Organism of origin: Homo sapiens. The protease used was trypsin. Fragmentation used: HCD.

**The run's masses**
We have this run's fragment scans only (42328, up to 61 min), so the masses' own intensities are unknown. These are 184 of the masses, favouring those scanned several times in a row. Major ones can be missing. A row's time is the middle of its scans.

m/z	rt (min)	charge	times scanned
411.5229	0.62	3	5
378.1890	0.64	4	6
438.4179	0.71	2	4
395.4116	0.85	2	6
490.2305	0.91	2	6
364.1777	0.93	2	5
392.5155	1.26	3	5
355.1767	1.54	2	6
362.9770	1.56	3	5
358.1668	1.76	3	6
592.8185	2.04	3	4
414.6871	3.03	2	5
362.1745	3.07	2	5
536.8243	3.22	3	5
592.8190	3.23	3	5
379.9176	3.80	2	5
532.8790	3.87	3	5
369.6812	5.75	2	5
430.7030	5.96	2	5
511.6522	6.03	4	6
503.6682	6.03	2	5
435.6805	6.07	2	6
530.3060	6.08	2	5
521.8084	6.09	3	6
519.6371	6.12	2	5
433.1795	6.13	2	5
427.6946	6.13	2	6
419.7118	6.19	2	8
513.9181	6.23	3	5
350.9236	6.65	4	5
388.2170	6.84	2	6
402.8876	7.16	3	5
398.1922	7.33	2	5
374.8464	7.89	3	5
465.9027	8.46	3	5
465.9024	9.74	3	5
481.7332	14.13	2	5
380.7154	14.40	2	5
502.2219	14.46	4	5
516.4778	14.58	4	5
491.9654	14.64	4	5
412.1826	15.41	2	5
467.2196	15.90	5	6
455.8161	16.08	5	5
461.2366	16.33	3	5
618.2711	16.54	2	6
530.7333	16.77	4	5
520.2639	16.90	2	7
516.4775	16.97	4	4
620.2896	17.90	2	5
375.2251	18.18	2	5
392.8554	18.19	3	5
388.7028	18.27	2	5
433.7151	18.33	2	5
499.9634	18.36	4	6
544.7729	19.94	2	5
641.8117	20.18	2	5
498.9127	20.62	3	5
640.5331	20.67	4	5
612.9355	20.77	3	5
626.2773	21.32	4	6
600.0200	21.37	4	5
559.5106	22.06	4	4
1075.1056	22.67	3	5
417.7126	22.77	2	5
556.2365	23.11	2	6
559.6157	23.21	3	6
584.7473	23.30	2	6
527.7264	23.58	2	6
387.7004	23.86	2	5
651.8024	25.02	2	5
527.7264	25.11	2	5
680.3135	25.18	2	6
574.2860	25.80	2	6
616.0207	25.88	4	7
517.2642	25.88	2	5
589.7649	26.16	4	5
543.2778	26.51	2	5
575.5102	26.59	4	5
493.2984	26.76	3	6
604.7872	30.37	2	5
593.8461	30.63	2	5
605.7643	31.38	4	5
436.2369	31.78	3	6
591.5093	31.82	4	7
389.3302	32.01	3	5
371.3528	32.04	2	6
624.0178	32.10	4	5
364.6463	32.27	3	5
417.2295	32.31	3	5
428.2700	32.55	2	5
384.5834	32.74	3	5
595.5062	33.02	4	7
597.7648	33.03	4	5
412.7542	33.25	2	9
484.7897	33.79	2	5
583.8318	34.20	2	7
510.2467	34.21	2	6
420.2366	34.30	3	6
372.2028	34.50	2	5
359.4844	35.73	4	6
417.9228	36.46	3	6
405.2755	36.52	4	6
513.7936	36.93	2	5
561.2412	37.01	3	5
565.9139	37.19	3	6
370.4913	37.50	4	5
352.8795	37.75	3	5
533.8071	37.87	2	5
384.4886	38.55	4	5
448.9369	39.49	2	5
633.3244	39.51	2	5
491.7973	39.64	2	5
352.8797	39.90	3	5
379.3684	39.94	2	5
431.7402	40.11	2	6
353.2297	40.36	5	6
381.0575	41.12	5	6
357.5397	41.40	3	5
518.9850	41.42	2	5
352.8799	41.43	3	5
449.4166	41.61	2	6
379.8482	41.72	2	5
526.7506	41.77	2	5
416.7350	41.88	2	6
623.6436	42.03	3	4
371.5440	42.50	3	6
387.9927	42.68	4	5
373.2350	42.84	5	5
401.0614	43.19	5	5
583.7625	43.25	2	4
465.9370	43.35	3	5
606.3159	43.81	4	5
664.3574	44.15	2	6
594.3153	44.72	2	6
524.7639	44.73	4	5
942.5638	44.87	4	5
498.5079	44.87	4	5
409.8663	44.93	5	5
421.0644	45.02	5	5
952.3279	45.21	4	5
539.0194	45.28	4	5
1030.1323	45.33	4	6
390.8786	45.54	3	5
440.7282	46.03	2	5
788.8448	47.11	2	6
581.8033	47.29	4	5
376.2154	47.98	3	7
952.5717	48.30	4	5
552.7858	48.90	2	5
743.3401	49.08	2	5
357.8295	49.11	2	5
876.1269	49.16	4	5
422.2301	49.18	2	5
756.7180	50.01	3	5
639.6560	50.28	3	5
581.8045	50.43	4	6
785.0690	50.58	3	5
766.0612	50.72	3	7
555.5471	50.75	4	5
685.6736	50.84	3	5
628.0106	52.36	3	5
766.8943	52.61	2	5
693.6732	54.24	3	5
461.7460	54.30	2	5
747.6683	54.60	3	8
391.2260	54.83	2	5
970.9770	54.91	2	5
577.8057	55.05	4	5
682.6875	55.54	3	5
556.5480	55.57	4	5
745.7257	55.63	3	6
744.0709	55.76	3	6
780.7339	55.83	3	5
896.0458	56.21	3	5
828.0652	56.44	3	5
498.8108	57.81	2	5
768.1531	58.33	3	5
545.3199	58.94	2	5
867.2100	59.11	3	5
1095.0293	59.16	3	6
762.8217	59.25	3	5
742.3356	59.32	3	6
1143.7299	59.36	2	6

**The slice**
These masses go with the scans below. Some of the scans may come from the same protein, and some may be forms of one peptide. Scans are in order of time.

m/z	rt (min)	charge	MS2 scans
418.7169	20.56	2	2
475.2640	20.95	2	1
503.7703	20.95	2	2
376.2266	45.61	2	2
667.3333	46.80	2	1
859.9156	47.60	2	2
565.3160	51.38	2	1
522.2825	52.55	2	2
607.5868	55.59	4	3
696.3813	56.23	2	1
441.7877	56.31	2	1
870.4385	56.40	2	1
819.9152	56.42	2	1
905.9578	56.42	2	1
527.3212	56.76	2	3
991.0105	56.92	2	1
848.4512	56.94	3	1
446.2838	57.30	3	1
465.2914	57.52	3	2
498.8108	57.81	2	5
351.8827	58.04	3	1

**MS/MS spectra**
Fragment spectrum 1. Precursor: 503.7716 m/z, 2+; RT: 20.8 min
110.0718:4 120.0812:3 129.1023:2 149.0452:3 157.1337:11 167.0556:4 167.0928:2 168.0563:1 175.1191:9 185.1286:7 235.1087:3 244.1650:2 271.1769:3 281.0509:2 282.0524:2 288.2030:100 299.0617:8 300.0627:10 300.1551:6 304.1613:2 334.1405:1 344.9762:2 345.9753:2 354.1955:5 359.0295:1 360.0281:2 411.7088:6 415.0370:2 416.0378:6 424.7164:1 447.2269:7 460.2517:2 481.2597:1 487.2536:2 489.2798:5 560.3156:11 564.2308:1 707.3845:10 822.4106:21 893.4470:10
Assignment: LADFAK[Carbamidomethyl]ER [moderate]
What each peak is:
175.1191: y1
304.1613: y2
489.2798: y3
560.3156: y4
707.3845: y5
354.1955: y5^2
822.4106: y6
411.7088: y6^2
893.4470: y7
185.1286: b2
300.1551: b3
447.2269: b4
157.1337: a2
334.1405: int. ADF
120.0812: F immonium

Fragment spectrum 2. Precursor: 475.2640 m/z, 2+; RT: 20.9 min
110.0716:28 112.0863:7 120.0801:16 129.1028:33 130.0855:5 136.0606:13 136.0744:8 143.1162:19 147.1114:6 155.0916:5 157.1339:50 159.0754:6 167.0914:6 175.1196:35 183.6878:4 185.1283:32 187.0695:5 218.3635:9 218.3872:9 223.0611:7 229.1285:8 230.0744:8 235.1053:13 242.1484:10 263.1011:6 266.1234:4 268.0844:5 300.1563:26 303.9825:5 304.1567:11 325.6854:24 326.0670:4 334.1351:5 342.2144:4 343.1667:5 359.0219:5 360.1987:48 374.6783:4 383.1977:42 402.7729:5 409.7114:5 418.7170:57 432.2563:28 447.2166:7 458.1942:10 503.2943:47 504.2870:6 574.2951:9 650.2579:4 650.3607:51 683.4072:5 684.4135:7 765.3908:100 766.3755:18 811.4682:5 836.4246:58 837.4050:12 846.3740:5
Assignment: LADFAKER [strong]
What each peak is:
175.1196: y1
304.1567: y2
432.2563: y3
503.2943: y4
650.3607: y5
325.6854: y5^2
765.3908: y6
383.1977: y6^2
836.4246: y7
418.7170: y7^2
185.1283: b2
300.1563: b3
409.7114: y7-18^2
157.1339: a2
159.0754: int. AD-28
187.0695: int. AD
235.1053: int. DF-28
263.1011: int. DF
112.0863: R-17 immonium
120.0801: F immonium

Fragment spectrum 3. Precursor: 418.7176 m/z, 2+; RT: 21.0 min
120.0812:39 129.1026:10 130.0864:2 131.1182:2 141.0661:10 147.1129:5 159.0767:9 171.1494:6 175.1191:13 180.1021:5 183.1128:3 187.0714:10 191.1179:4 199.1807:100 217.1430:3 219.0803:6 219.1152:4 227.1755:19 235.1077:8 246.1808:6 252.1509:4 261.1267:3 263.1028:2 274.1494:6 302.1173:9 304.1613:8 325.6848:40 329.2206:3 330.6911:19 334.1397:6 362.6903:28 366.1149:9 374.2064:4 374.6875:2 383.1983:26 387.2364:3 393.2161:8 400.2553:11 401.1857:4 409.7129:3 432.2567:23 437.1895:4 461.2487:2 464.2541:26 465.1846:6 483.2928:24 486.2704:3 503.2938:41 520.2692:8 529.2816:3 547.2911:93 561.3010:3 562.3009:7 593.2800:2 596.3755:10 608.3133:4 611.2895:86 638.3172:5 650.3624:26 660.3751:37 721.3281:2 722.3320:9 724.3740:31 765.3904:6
Relative to scan 2, the neutral mass is about 113.09 Da lighter. Recurring here: scan 2's y1, y2, y3, y4, y5, y5^2, y6 and y6^2.
Assignment: ADFAKER [very strong]
What each peak is:
175.1191: y1
304.1613: y2
432.2567: y3
503.2938: y4
252.1509: y4^2
650.3624: y5
325.6848: y5^2
765.3904: y6
383.1983: y6^2
187.0714: b2
334.1397: b3
486.2704: y4-17
374.6875: y6-17^2
159.0767: a2
409.7129: precursor-18^2
120.0812: F immonium

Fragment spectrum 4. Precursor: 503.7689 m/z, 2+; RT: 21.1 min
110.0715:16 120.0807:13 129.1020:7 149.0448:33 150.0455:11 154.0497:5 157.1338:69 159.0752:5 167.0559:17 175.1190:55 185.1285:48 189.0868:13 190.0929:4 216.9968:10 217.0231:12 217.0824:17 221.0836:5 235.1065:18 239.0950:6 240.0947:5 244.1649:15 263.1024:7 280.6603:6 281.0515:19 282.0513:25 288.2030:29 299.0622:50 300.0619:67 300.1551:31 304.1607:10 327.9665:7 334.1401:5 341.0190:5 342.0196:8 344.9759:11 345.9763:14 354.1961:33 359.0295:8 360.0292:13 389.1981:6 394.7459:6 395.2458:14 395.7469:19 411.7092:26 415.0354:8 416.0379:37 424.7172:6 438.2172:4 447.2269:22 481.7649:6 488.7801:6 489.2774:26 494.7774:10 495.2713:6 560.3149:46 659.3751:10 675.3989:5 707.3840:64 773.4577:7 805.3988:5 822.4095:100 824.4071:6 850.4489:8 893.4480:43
Relative to scan 2, the neutral mass is about 57.01 Da heavier. Recurring here: that scan's b2, b3, y1 and y2. Shifted by that mass, divided by the ion's charge: that scan's y3 to 489.2774, y4 to 560.3149, y5 to 707.3840, y5^2 to 354.1961, y6 to 822.4095.
Assignment: LADFAK[Carbamidomethyl]ER [moderate] or LADFAKE[Carbamidomethyl]R [very weak]
The doubt is over which residue is modified.
What each peak is (top candidate):
175.1190: y1
304.1607: y2
489.2774: y3
560.3149: y4
280.6603: y4^2
707.3840: y5
354.1961: y5^2
822.4095: y6
411.7092: y6^2
893.4480: y7
185.1285: b2
300.1551: b3
447.2269: b4
157.1338: a2
235.1065: int. DF-28
263.1024: int. DF
334.1401: int. ADF
120.0807: F immonium

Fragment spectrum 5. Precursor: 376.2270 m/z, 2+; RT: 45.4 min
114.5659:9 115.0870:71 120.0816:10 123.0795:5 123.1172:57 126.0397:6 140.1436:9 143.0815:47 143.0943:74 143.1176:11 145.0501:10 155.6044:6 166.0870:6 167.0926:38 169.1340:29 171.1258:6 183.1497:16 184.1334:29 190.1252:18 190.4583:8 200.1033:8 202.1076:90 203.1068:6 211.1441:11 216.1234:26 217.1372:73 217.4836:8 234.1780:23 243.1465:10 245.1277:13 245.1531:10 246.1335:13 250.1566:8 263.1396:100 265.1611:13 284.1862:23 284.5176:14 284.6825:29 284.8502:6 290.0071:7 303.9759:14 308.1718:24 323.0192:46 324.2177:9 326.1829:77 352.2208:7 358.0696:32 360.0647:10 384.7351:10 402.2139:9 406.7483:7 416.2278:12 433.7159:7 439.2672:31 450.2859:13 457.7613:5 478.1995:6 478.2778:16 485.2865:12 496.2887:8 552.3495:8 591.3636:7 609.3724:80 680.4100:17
Assignment: AAGIIHLG [very strong]
What each peak is:
326.1829: y3
439.2672: y4
552.3495: y5
609.3724: y6
680.4100: y7
143.0815: b2
200.1033: b3
308.1718: y3-18
115.0870: a2

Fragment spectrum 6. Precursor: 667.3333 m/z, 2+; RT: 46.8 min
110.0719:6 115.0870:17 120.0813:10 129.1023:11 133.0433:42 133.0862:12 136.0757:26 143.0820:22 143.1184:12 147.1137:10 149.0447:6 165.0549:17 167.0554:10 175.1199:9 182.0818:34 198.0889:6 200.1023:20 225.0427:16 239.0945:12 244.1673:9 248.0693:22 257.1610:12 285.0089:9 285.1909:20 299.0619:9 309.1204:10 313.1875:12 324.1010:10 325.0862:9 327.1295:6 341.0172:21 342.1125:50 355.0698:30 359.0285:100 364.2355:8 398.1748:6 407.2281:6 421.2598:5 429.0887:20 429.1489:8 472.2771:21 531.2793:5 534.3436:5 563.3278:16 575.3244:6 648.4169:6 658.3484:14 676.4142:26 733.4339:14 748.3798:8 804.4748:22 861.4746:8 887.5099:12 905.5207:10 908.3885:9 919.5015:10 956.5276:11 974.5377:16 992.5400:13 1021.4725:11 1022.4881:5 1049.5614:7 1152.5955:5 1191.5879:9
Compared with scan 5, the neutral mass is about 582.21 Da heavier. Shared peaks include scan 5's b2 and b3. Shifted by that mass: scan 5's y3 to 908.3885 (y8 here), y4 to 1021.4725 (y9 here), y6 to 1191.5879 (y11 here).
Assignment: AAGIIHLGATSC[Carbamidomethyl]Y [very strong]
What each peak is:
182.0818: y1
342.1125: y2
429.1489: y3
908.3885: y8
1021.4725: y9
1191.5879: y11
143.0820: b2
200.1023: b3
313.1875: b4
563.3278: b6
676.4142: b7
733.4339: b8
804.4748: b9
905.5207: b10
992.5400: b11
1152.5955: b12
324.1010: y2-18
887.5099: b10-18
974.5377: b11-18
115.0870: a2
285.1909: a4
648.4169: a7
364.2355: int. IIH
110.0719: H immonium
133.0433: C(cam) immonium
136.0757: Y immonium

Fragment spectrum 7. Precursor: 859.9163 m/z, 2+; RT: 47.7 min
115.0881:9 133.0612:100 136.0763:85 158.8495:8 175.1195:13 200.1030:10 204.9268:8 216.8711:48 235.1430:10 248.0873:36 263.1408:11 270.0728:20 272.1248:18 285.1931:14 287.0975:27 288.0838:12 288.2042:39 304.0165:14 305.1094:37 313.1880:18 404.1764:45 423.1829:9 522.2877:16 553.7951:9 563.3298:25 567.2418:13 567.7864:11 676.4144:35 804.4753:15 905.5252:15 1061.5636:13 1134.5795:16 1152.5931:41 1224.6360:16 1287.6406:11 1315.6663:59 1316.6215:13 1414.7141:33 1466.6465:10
Relative to scan 6, the neutral mass is about 385.17 Da heavier. The peaks in common include that scan's b3, b4, b6, b7, b9, b10 and b12. Moved by the same mass: that scan's y1 to 567.2418 (y5 here).
Assignment: AAGIIHLGATSC[Carbamidomethyl]YVGDN [very strong]
What each peak is:
133.0612: y1
248.0873: y2
305.1094: y3
404.1764: y4
567.2418: y5
200.1030: b3
313.1880: b4
563.3298: b6
676.4144: b7
804.4753: b9
905.5252: b10
1152.5931: b12
1414.7141: b14
287.0975: y3-18
288.0838: y3-17
1134.5795: b12-18
567.7864: b12-18^2
115.0881: a2
285.1931: a4
235.1430: int. YV-28
263.1408: int. YV
272.1248: int. VGD
136.0763: Y immonium

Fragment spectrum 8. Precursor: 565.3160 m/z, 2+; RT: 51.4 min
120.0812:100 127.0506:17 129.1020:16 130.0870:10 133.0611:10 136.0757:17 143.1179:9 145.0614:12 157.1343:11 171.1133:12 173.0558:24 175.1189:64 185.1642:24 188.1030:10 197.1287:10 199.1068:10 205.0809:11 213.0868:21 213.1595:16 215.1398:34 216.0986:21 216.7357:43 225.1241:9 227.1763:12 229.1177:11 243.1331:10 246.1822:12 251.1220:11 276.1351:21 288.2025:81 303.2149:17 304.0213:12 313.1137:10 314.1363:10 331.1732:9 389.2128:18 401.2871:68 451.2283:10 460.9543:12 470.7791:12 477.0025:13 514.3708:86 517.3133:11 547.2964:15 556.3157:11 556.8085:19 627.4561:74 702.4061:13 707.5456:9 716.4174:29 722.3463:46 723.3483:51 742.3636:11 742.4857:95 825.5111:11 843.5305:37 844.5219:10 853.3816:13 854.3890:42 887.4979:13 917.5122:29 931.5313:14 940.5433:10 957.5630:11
Assignment: GDNTDLIILR [very strong]
What each peak is:
175.1189: y1
288.2025: y2
401.2871: y3
514.3708: y4
627.4561: y5
742.4857: y6
843.5305: y7
173.0558: b2
940.5433: y8-17
470.7791: y8-17^2
145.0614: a2
188.1030: int. NT-28
216.0986: int. NT
227.1763: int. LI
229.1177: int. DL

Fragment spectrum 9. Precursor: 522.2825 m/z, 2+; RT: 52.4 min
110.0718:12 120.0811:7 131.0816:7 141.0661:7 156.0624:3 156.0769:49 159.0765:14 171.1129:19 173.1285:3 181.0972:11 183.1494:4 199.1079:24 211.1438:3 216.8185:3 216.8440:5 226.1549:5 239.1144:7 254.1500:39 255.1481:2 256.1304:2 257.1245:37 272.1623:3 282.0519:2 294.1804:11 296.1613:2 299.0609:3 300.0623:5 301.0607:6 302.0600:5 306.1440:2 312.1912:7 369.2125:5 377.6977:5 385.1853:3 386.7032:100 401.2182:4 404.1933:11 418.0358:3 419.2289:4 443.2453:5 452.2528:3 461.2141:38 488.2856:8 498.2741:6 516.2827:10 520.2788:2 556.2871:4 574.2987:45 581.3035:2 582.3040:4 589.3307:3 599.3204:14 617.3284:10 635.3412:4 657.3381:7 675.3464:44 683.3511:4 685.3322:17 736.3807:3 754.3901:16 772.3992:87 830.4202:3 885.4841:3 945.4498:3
Assignment: ASLPTLGFTH [very strong]
What each peak is:
156.0769: y1
257.1245: y2
404.1933: y3
461.2141: y4
574.2987: y5
675.3464: y6
772.3992: y7
386.7032: y7^2
885.4841: y8
443.2453: y8^2
159.0765: b2
272.1623: b3
369.2125: b4
239.1144: y2-18
556.2871: y5-18
657.3381: y6-18
754.3901: y7-18
377.6977: y7-18^2
141.0661: b2-18
254.1500: b3-18
452.2528: b5-18
131.0816: a2
171.1129: int. LG
181.0972: int. PT-18
183.1494: int. LP-28
199.1079: int. PT
211.1438: int. LP
294.1804: int. LPT-18
306.1440: int. GFT
312.1912: int. LPT
419.2289: int. TLGF
516.2827: int. PTLGF
617.3284: int. PTLGFT
110.0718: H immonium
120.0811: F immonium

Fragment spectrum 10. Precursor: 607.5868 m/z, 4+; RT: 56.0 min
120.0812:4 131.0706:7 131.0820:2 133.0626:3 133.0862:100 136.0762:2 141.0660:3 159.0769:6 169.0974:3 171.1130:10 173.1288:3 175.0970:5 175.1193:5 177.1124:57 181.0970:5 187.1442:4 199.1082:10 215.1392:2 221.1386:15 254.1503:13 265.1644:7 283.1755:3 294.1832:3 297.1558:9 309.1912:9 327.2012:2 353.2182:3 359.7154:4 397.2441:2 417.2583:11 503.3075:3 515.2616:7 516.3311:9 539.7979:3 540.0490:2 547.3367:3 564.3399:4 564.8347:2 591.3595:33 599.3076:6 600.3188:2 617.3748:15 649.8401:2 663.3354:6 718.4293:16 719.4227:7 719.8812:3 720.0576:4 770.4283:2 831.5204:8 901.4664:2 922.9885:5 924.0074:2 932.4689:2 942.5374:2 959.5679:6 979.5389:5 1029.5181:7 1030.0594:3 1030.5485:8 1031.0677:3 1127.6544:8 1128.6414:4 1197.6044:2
Assignment: ASLPTLGFTHFQPAQLTTVGK[Carbamidomethyl]R [moderate]
What each peak is:
175.1193: y1
417.2583: y3
516.3311: y4
617.3748: y5
309.1912: y5^2
718.4293: y6
359.7154: y6^2
959.5679: y8
1127.6544: y10
564.3399: y10^2
770.4283: y13^2
922.9885: y16^2
979.5389: y17^2
1030.0594: y18^2
539.7979: y19^4
159.0769: b2
942.5374: y8-17
141.0660: b2-18
254.1503: b3-18
131.0820: a2
297.1558: int. QPA
120.0812: F immonium
540.0490: y19^4+i

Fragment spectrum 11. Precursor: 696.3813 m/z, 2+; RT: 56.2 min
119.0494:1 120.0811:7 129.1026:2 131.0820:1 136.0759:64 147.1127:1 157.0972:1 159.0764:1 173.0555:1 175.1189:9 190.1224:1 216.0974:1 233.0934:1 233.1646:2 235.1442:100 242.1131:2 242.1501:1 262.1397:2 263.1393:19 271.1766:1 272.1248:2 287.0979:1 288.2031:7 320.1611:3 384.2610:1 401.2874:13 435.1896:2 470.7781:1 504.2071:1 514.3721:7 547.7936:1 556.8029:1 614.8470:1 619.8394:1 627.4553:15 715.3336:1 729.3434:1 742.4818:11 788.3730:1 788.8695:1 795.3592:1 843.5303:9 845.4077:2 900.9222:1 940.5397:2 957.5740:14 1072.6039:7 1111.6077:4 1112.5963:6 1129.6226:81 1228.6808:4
Against scan 8, the neutral mass is about 262.13 Da heavier. Shared peaks include that scan's y1, y2, y3, y4, y5, y6 and y7. Shifted by that mass: that scan's b2 to 435.1896 (b4 here).
Assignment: YVGDNTDLIILR [very strong]
What each peak is:
175.1189: y1
288.2031: y2
401.2874: y3
514.3721: y4
627.4553: y5
742.4818: y6
843.5303: y7
957.5740: y8
1072.6039: y9
1129.6226: y10
1228.6808: y11
614.8470: y11^2
263.1393: b2
320.1611: b3
435.1896: b4
271.1766: y2-17
384.2610: y3-17
940.5397: y8-17
470.7781: y8-17^2
1111.6077: y10-18
1112.5963: y10-17
556.8029: y10-17^2
235.1442: a2
129.1026: int. VG-28
157.0972: int. VG
173.0555: int. GD
216.0974: int. NT
272.1248: int. VGD
287.0979: int. GDN
136.0759: Y immonium

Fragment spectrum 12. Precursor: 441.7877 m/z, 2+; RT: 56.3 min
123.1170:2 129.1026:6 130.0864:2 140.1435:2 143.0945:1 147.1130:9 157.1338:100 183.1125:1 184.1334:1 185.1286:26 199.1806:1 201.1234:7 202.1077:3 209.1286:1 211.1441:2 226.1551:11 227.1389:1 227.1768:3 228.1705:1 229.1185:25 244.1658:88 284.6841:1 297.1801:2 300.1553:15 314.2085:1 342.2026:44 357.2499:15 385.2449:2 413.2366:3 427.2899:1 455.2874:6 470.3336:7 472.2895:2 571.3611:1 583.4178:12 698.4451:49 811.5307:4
Assignment: ALDLLLPK [very strong]
What each peak is:
147.1130: y1
244.1658: y2
357.2499: y3
470.3336: y4
583.4178: y5
698.4451: y6
811.5307: y7
185.1286: b2
300.1553: b3
413.2366: b4
129.1026: y1-18
130.0864: y1-17
226.1551: y2-18
227.1389: y2-17
157.1338: a2
385.2449: a4
199.1806: int. LL-28
201.1234: int. LD-28
211.1441: int. LP
227.1768: int. LL
229.1185: int. LD
342.2026: int. LDL
455.2874: int. LDLL

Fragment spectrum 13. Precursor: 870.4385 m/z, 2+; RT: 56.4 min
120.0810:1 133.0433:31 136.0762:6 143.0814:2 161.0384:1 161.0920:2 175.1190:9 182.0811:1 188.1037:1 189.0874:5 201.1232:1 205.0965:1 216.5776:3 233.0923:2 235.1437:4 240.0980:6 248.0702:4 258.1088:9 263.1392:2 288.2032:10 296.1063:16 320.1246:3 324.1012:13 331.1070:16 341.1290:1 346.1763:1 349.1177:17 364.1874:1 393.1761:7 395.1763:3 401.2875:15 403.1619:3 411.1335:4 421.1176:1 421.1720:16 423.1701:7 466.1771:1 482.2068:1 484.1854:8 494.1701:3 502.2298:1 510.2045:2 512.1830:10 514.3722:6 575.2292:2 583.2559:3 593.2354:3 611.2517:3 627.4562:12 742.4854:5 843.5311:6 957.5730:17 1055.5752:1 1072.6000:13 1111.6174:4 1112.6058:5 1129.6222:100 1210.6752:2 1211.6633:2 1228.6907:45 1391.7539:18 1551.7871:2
Compared with scan 11, this peptide measures about 348.11 Da heavier. The peaks in common include that scan's y4, y5, y6, y7, y8, y9, y10 and y11. Moved by the same mass: that scan's b2 to 611.2517 (b5 here).
Assignment: TSC[Carbamidomethyl]YVGDNTDLIILR [very strong]
What each peak is:
175.1190: y1
288.2032: y2
401.2875: y3
514.3722: y4
627.4562: y5
742.4854: y6
843.5311: y7
957.5730: y8
1072.6000: y9
1129.6222: y10
1228.6907: y11
1391.7539: y12
1551.7871: y13
189.0874: b2
349.1177: b3
512.1830: b4
611.2517: b5
1055.5752: y9-17
1111.6174: y10-18
1112.6058: y10-17
1210.6752: y11-18
1211.6633: y11-17
331.1070: b3-18
494.1701: b4-18
593.2354: b5-18
161.0920: a2
484.1854: a4
583.2559: a5
235.1437: int. YV-28
248.0702: int. SC[Carbamidomethyl]
263.1392: int. YV
296.1063: int. C[Carbamidomethyl]Y-28
324.1012: int. C[Carbamidomethyl]Y
411.1335: int. SC[Carbamidomethyl]Y
423.1701: int. C[Carbamidomethyl]YV
510.2045: int. SC[Carbamidomethyl]YV
133.0433: C(cam) immonium
136.0762: Y immonium

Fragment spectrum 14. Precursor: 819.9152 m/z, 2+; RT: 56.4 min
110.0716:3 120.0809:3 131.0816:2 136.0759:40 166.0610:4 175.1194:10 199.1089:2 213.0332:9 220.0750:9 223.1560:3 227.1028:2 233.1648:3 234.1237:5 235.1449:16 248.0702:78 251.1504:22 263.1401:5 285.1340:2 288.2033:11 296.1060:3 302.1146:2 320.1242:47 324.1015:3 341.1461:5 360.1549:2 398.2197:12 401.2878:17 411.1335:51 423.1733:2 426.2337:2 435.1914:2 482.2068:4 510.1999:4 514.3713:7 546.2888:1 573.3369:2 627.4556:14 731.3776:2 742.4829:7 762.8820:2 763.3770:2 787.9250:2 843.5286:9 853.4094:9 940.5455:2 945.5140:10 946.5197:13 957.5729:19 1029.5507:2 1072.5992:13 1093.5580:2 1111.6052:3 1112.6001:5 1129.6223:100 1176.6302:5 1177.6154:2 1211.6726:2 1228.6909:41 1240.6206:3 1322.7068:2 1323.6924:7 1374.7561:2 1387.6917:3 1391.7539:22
Against scan 13, the neutral mass is about 101.05 Da lighter. Recurring here: that scan's y5, y6, y7, y8, y9, y10, y11 and y12. Shifted by that mass: that scan's b3 to 248.0702 (b2 here), b4 to 411.1335 (b3 here), b5 to 510.1999 (b4 here).
Assignment: SC[Carbamidomethyl]YVGDNTDLIILR [very strong]
What each peak is:
175.1194: y1
288.2033: y2
401.2878: y3
514.3713: y4
627.4556: y5
742.4829: y6
843.5286: y7
957.5729: y8
1072.5992: y9
1129.6223: y10
1228.6909: y11
1391.7539: y12
248.0702: b2
411.1335: b3
510.1999: b4
940.5455: y8-17
1111.6052: y10-18
1112.6001: y10-17
1211.6726: y11-17
220.0750: a2
482.2068: a4
235.1449: int. YV-28
263.1401: int. YV
296.1060: int. C[Carbamidomethyl]Y-28
324.1015: int. C[Carbamidomethyl]Y
423.1733: int. C[Carbamidomethyl]YV
136.0759: Y immonium

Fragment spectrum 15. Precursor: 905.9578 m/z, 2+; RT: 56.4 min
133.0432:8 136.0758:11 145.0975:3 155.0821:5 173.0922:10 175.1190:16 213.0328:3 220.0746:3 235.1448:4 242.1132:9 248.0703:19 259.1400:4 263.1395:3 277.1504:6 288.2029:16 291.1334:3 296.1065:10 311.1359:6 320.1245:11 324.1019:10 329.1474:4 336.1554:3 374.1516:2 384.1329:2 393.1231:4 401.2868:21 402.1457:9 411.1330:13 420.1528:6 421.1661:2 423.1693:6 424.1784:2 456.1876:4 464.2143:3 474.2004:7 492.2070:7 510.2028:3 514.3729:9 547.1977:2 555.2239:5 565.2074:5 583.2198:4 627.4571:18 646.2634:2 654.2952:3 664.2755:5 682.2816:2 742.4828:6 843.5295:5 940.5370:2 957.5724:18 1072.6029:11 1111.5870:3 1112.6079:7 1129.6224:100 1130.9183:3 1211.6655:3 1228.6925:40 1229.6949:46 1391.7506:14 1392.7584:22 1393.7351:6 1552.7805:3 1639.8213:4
Against scan 13, the neutral mass is about 71.04 Da heavier. Shared peaks include that scan's y5, y6, y7, y8, y9, y10, y11 and y12. Shifted by that mass: that scan's b3 to 420.1528 (b4 here), b4 to 583.2198 (b5 here), b5 to 682.2816 (b6 here).
Assignment: ATSC[Carbamidomethyl]YVGDNTDLIILR [very strong]
What each peak is:
175.1190: y1
288.2029: y2
401.2868: y3
514.3729: y4
627.4571: y5
742.4828: y6
843.5295: y7
957.5724: y8
1072.6029: y9
1129.6224: y10
1228.6925: y11
1391.7506: y12
173.0922: b2
420.1528: b4
583.2198: b5
682.2816: b6
940.5370: y8-17
1211.6655: y11-17
155.0821: b2-18
242.1132: b3-18
402.1457: b4-18
565.2074: b5-18
664.2755: b6-18
145.0975: a2
555.2239: a5
654.2952: a6
220.0746: int. SC[Carbamidomethyl]-28
235.1448: int. YV-28
248.0703: int. SC[Carbamidomethyl]
263.1395: int. YV
296.1065: int. C[Carbamidomethyl]Y-28
324.1019: int. C[Carbamidomethyl]Y
393.1231: int. SC[Carbamidomethyl]Y-18
411.1330: int. SC[Carbamidomethyl]Y
423.1693: int. C[Carbamidomethyl]YV
510.2028: int. SC[Carbamidomethyl]YV
133.0432: C(cam) immonium
136.0758: Y immonium
1229.6949: y11+i
1392.7584: y12+i

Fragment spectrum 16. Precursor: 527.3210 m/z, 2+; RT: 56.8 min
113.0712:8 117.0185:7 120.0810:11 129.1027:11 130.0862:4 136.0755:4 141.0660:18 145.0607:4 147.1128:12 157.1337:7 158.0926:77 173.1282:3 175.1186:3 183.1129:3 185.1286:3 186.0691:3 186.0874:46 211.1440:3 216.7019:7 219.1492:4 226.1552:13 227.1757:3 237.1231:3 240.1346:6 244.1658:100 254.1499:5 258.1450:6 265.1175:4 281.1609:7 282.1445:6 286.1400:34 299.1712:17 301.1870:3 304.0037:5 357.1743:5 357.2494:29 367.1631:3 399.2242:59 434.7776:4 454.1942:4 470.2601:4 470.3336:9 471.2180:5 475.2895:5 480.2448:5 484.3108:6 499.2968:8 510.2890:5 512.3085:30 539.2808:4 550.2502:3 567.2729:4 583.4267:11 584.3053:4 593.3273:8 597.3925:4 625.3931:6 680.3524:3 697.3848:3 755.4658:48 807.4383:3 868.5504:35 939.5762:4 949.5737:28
Against scan 12, this peptide measures about 171.07 Da heavier. The peaks in common include scan 12's y1, y2, y3 and y4. Moved by the same mass: that scan's b3 to 471.2180 (b4 here), b4 to 584.3053 (b5 here).
Assignment: NALD[Carbamidomethyl]LLLPK [strong]
What each peak is:
147.1128: y1
244.1658: y2
357.2494: y3
470.3336: y4
755.4658: y6
868.5504: y7
434.7776: y7^2
186.0874: b2
299.1712: b3
471.2180: b4
584.3053: b5
697.3848: b6
129.1027: y1-18
130.0862: y1-17
226.1552: y2-18
281.1609: b3-18
282.1445: b3-17
454.1942: b4-17
567.2729: b5-17
158.0926: a2
157.1337: int. AL-28
185.1286: int. AL
211.1440: int. LP
227.1757: int. LL
258.1450: int. LD[Carbamidomethyl]-28
286.1400: int. LD[Carbamidomethyl]
357.1743: int. ALD[Carbamidomethyl]
399.2242: int. LD[Carbamidomethyl]L
470.2601: int. ALD[Carbamidomethyl]L
512.3085: int. LD[Carbamidomethyl]LL

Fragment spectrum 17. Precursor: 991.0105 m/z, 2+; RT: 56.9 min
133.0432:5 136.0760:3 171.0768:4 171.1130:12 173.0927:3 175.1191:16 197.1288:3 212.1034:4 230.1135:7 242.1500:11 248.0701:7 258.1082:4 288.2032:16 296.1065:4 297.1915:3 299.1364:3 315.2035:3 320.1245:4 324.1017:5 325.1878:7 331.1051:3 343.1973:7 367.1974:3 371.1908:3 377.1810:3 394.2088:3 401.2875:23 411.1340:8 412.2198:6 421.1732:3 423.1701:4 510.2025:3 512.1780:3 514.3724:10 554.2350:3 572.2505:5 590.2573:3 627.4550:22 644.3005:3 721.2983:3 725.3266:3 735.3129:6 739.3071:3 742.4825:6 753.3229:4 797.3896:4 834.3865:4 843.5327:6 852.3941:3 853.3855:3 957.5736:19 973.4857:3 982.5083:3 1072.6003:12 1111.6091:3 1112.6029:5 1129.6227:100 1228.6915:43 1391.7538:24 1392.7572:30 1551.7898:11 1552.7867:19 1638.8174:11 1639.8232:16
Compared with scan 15, this peptide measures about 170.11 Da heavier. Shared peaks include that scan's y5, y6, y7, y8, y9, y10, y11 and y12. Shifted by that mass: scan 15's b2 to 343.1973 (b4 here), b4 to 590.2573 (b6 here), b5 to 753.3229 (b7 here), b6 to 852.3941 (b8 here).
Assignment: LGATSC[Carbamidomethyl]YVGDNTDLIILR [very strong]
What each peak is:
175.1191: y1
288.2032: y2
401.2875: y3
514.3724: y4
627.4550: y5
742.4825: y6
843.5327: y7
957.5736: y8
1072.6003: y9
1129.6227: y10
1228.6915: y11
1391.7538: y12
1551.7898: y13
1638.8174: y14
171.1130: b2
242.1500: b3
343.1973: b4
590.2573: b6
753.3229: b7
852.3941: b8
1111.6091: y10-18
1112.6029: y10-17
325.1878: b4-18
412.2198: b5-18
572.2505: b6-18
735.3129: b7-18
834.3865: b8-18
315.2035: a4
725.3266: a7
173.0927: int. AT
212.1034: int. GAT-18
230.1135: int. GAT
248.0701: int. SC[Carbamidomethyl]
296.1065: int. C[Carbamidomethyl]Y-28
324.1017: int. C[Carbamidomethyl]Y
411.1340: int. SC[Carbamidomethyl]Y
423.1701: int. C[Carbamidomethyl]YV
510.2025: int. SC[Carbamidomethyl]YV
512.1780: int. TSC[Carbamidomethyl]Y
133.0432: C(cam) immonium
136.0760: Y immonium
1392.7572: y12+i
1552.7867: y13+i
1639.8232: y14+i

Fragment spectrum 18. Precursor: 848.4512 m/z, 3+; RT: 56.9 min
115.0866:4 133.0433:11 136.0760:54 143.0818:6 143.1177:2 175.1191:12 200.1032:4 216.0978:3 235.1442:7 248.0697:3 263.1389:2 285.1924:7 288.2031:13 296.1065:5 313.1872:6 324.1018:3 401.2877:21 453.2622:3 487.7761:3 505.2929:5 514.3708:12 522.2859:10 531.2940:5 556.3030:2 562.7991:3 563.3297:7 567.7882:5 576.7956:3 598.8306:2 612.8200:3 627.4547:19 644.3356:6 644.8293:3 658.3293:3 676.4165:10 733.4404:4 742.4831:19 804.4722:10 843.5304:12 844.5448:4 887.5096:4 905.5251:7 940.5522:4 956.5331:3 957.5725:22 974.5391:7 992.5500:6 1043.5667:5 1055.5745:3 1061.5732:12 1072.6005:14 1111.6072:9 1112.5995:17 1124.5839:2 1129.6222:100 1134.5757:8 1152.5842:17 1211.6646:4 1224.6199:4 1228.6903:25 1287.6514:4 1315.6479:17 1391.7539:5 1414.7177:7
Against scan 17, the neutral mass is about 562.33 Da heavier. Shared peaks include that scan's y5, y6, y7, y8, y9, y10, y11 and y12. Moved by the same mass: that scan's b2 to 733.4404 (b8 here), b3 to 804.4722 (b9 here), b4 to 905.5251 (b10 here), b6 to 1152.5842 (b12 here), b7 to 1315.6479 (b13 here).
Assignment: AAGIIHLGATSC[Carbamidomethyl]YVGDNTDLIILR [very strong]
What each peak is:
175.1191: y1
288.2031: y2
401.2877: y3
514.3708: y4
627.4547: y5
742.4831: y6
843.5304: y7
957.5725: y8
1072.6005: y9
1129.6222: y10
1228.6903: y11
1391.7539: y12
143.0818: b2
200.1032: b3
313.1872: b4
563.3297: b6
676.4165: b7
733.4404: b8
804.4722: b9
905.5251: b10
453.2622: b10^2
992.5500: b11
1152.5842: b12
576.7956: b12^2
1315.6479: b13
658.3293: b13^2
1414.7177: b14
940.5522: y8-17
1055.5745: y9-17
1111.6072: y10-18
1112.5995: y10-17
1211.6646: y11-17
887.5096: b10-18
974.5391: b11-18
487.7761: b11-18^2
1134.5757: b12-18
567.7882: b12-18^2
115.0866: a2
285.1924: a4
1124.5839: a12
1287.6514: a13
216.0978: int. NT
235.1442: int. YV-28
248.0697: int. SC[Carbamidomethyl]
263.1389: int. YV
296.1065: int. C[Carbamidomethyl]Y-28
324.1018: int. C[Carbamidomethyl]Y
133.0433: C(cam) immonium
136.0760: Y immonium

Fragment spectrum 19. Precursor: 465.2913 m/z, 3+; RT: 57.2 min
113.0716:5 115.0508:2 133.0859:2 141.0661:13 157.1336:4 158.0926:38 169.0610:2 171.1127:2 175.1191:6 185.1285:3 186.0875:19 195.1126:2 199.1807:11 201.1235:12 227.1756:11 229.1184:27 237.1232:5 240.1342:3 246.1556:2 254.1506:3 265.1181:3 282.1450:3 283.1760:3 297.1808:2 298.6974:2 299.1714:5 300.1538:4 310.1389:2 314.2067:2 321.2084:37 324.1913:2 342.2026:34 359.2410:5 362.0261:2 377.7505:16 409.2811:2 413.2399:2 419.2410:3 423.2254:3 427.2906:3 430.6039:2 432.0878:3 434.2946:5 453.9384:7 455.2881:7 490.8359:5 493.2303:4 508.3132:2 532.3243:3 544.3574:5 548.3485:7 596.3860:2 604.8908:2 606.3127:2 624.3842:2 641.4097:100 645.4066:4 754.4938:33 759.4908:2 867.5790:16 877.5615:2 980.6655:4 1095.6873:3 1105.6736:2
Compared with scan 16, the neutral mass is about 340.22 Da heavier. Recurring here: that scan's b2 and b3. Shifted by that mass, divided by the ion's charge: that scan's y6 to 1095.6873 (y9 here), y7^2 to 604.8908 (y10^2 here).
Assignment: NALDLLLPK[Carbamidomethyl]LAR [strong]
What each peak is:
175.1191: y1
246.1556: y2
359.2410: y3
544.3574: y4
641.4097: y5
321.2084: y5^2
754.4938: y6
377.7505: y6^2
867.5790: y7
434.2946: y7^2
980.6655: y8
490.8359: y8^2
1095.6873: y9
548.3485: y9^2
604.8908: y10^2
186.0875: b2
299.1714: b3
624.3842: y5-17
169.0610: b2-17
282.1450: b3-17
158.0926: a2
157.1336: int. AL-28
185.1285: int. AL
199.1807: int. LL-28
201.1235: int. LD-28
227.1756: int. LL
229.1184: int. LD
283.1760: int. PK[Carbamidomethyl]
300.1538: int. ALD
342.2026: int. LDL
413.2399: int. ALDL
455.2881: int. LDLL

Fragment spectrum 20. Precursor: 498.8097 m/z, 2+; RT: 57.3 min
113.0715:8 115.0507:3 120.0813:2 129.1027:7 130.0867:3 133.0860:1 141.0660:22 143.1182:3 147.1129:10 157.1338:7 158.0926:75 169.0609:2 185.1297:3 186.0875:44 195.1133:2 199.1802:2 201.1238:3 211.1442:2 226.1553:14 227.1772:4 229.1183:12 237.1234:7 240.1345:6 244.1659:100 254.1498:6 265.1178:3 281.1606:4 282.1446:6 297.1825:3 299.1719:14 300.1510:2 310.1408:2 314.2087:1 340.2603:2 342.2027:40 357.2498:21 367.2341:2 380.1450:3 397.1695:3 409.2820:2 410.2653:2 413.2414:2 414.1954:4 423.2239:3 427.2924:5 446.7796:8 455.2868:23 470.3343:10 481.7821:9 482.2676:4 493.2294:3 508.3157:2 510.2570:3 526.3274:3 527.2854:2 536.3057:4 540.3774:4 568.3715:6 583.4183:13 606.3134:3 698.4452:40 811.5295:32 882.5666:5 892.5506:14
Relative to scan 16, this peptide measures about 57.02 Da lighter. Shared peaks include scan 16's b2, b3, y1, y2, y3 and y4. Shifted by that mass: that scan's b4 to 414.1954, b5 to 527.2854, y6 to 698.4452, y7 to 811.5295.
Assignment: NALDLLLPK [very strong]
What each peak is:
147.1129: y1
244.1659: y2
357.2498: y3
470.3343: y4
583.4183: y5
698.4452: y6
811.5295: y7
882.5666: y8
186.0875: b2
299.1719: b3
414.1954: b4
527.2854: b5
129.1027: y1-18
130.0867: y1-17
226.1553: y2-18
169.0609: b2-17
281.1606: b3-18
282.1446: b3-17
397.1695: b4-17
510.2570: b5-17
158.0926: a2
157.1338: int. AL-28
185.1297: int. AL
199.1802: int. LL-28
201.1238: int. LD-28
211.1442: int. LP
227.1772: int. LL
229.1183: int. LD
340.2603: int. LLL
342.2027: int. LDL
413.2414: int. ALDL
455.2868: int. LDLL

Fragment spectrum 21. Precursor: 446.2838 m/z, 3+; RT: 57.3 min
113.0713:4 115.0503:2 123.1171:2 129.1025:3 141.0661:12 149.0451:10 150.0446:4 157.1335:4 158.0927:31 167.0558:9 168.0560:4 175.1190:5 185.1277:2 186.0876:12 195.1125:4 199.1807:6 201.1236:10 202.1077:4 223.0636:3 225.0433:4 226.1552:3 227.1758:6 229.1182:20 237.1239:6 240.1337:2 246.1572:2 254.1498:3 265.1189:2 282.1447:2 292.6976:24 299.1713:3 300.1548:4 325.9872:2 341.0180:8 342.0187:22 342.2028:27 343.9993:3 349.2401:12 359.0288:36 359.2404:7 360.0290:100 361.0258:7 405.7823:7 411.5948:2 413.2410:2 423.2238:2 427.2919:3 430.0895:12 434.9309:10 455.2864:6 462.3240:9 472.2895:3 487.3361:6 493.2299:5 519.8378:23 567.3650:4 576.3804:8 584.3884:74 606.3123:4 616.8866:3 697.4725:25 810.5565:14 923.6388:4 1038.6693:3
Against scan 19, this peptide measures about 57.02 Da lighter. Shared peaks include scan 19's b2, b3, y1, y2 and y3. Shifted by that mass, divided by the ion's charge: scan 19's y4 to 487.3361, y5 to 584.3884, y5^2 to 292.6976, y6 to 697.4725, y6^2 to 349.2401.
Assignment: NALDLLLPKLAR [very strong]
What each peak is:
175.1190: y1
246.1572: y2
359.2404: y3
487.3361: y4
584.3884: y5
292.6976: y5^2
697.4725: y6
349.2401: y6^2
810.5565: y7
405.7823: y7^2
923.6388: y8
462.3240: y8^2
1038.6693: y9
519.8378: y9^2
576.3804: y10^2
186.0876: b2
299.1713: b3
567.3650: y5-17
282.1447: b3-17
158.0927: a2
157.1335: int. AL-28
185.1277: int. AL
199.1807: int. LL-28
201.1236: int. LD-28
226.1552: int. PK
227.1758: int. LL
229.1182: int. LD
300.1548: int. ALD
342.2028: int. LDL
413.2410: int. ALDL
455.2864: int. LDLL

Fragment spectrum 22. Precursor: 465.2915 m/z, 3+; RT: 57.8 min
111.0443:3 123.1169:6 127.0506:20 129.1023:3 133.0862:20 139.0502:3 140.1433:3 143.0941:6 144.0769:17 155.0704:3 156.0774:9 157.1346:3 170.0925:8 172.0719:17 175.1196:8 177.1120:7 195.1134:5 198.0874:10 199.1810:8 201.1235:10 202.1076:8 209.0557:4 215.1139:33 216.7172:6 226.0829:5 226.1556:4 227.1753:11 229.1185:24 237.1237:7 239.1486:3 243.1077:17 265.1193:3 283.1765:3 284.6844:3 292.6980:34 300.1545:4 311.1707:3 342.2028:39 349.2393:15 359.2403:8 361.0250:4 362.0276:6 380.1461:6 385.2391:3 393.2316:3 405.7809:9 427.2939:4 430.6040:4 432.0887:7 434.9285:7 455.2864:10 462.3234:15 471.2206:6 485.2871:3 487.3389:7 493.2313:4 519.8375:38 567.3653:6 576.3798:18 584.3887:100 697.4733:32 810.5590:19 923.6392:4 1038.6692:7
Compared with scan 21, the neutral mass is about 57.02 Da heavier. Shared peaks include scan 21's y6^2, y7, y7^2, y8, y8^2, y9, y9^2 and y10^2. Moved by the same mass: scan 21's b2 to 243.1077.
Assignment: [Carbamidomethyl]-NALDLLLPKLAR [strong]
What each peak is:
175.1196: y1
359.2403: y3
487.3389: y4
584.3887: y5
292.6980: y5^2
697.4733: y6
349.2393: y6^2
810.5590: y7
405.7809: y7^2
923.6392: y8
462.3234: y8^2
1038.6692: y9
519.8375: y9^2
576.3798: y10^2
172.0719: b1
243.1077: b2
471.2206: b4
567.3653: y5-17
226.0829: b2-17
144.0769: a1
215.1139: a2
199.1810: int. LL-28
201.1235: int. LD-28
226.1556: int. PK
227.1753: int. LL
229.1185: int. LD
300.1545: int. ALD
342.2028: int. LDL
455.2864: int. LDLL

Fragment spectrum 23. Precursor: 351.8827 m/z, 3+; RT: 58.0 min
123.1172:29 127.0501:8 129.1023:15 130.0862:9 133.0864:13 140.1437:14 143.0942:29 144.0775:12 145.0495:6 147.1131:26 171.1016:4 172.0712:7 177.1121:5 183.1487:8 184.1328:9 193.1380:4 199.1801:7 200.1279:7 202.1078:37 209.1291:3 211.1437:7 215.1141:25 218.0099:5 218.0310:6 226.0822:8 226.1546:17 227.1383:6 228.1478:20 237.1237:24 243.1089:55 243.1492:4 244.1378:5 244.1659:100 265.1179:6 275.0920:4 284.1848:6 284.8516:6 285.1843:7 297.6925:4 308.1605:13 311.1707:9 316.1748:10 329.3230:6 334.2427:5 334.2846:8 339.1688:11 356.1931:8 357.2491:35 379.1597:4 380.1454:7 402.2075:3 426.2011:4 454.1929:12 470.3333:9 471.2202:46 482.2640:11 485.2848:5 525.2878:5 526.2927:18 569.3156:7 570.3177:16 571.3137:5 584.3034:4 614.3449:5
The same neutral mass as scan 16, at another charge. A modification may sit on another residue here, which would move the fragments between the two sites. Recurring here: that scan's b4, b5, y1, y2, y3 and y4.
Assignment: [Carbamidomethyl]-NALDLLLPK [strong]
What each peak is:
147.1131: y1
244.1659: y2
357.2491: y3
470.3333: y4
172.0712: b1
243.1089: b2
356.1931: b3
471.2202: b4
584.3034: b5
129.1023: y1-18
130.0862: y1-17
226.1546: y2-18
227.1383: y2-17
226.0822: b2-17
339.1688: b3-17
454.1929: b4-17
144.0775: a1
215.1141: a2
183.1487: int. LP-28
211.1437: int. LP

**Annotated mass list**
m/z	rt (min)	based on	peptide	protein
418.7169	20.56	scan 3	ADFAKER	ADSL
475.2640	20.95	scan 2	LADFAKER	ADSL
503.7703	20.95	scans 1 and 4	LADFAK[Carbamidomethyl]ER (uncertain)	ADSL, if the peptide is right
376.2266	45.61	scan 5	AAGIIHLG	ADSL
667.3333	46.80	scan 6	AAGIIHLGATSC[Carbamidomethyl]Y	ADSL
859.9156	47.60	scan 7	AAGIIHLGATSC[Carbamidomethyl]YVGDN	ADSL
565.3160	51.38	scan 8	GDNTDLIILR	ADSL
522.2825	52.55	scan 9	ASLPTLGFTH	ADSL
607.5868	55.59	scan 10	ASLPTLGFTHFQPAQLTTVGK[Carbamidomethyl]R (uncertain)	ADSL, if the peptide is right
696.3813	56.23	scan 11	YVGDNTDLIILR	ADSL
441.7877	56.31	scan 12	ALDLLLPK	ADSL
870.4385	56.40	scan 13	TSC[Carbamidomethyl]YVGDNTDLIILR	ADSL
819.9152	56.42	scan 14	SC[Carbamidomethyl]YVGDNTDLIILR	ADSL
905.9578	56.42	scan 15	ATSC[Carbamidomethyl]YVGDNTDLIILR	ADSL
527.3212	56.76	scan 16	NALD[Carbamidomethyl]LLLPK	ADSL
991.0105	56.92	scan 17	LGATSC[Carbamidomethyl]YVGDNTDLIILR	ADSL
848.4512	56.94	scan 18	AAGIIHLGATSC[Carbamidomethyl]YVGDNTDLIILR	ADSL
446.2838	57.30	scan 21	NALDLLLPKLAR	ADSL
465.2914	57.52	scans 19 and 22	NALDLLLPK[Carbamidomethyl]LAR	ADSL
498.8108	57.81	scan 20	NALDLLLPK	ADSL
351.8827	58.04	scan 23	[Carbamidomethyl]-NALDLLLPK	ADSL

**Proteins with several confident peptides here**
- Scans 2, 3, 5, 6, 7, 8, 9, 11, 12, 13, 14, 15, 16, 17, 18, 19, 20, 21, 22 and 23: 16 peptides of Adenylosuccinate lyase (ADSL, P30566). These scans cover residues 102-137 and 142-159 of its 484 residues. Scans 1, 4 and 10 may belong here too.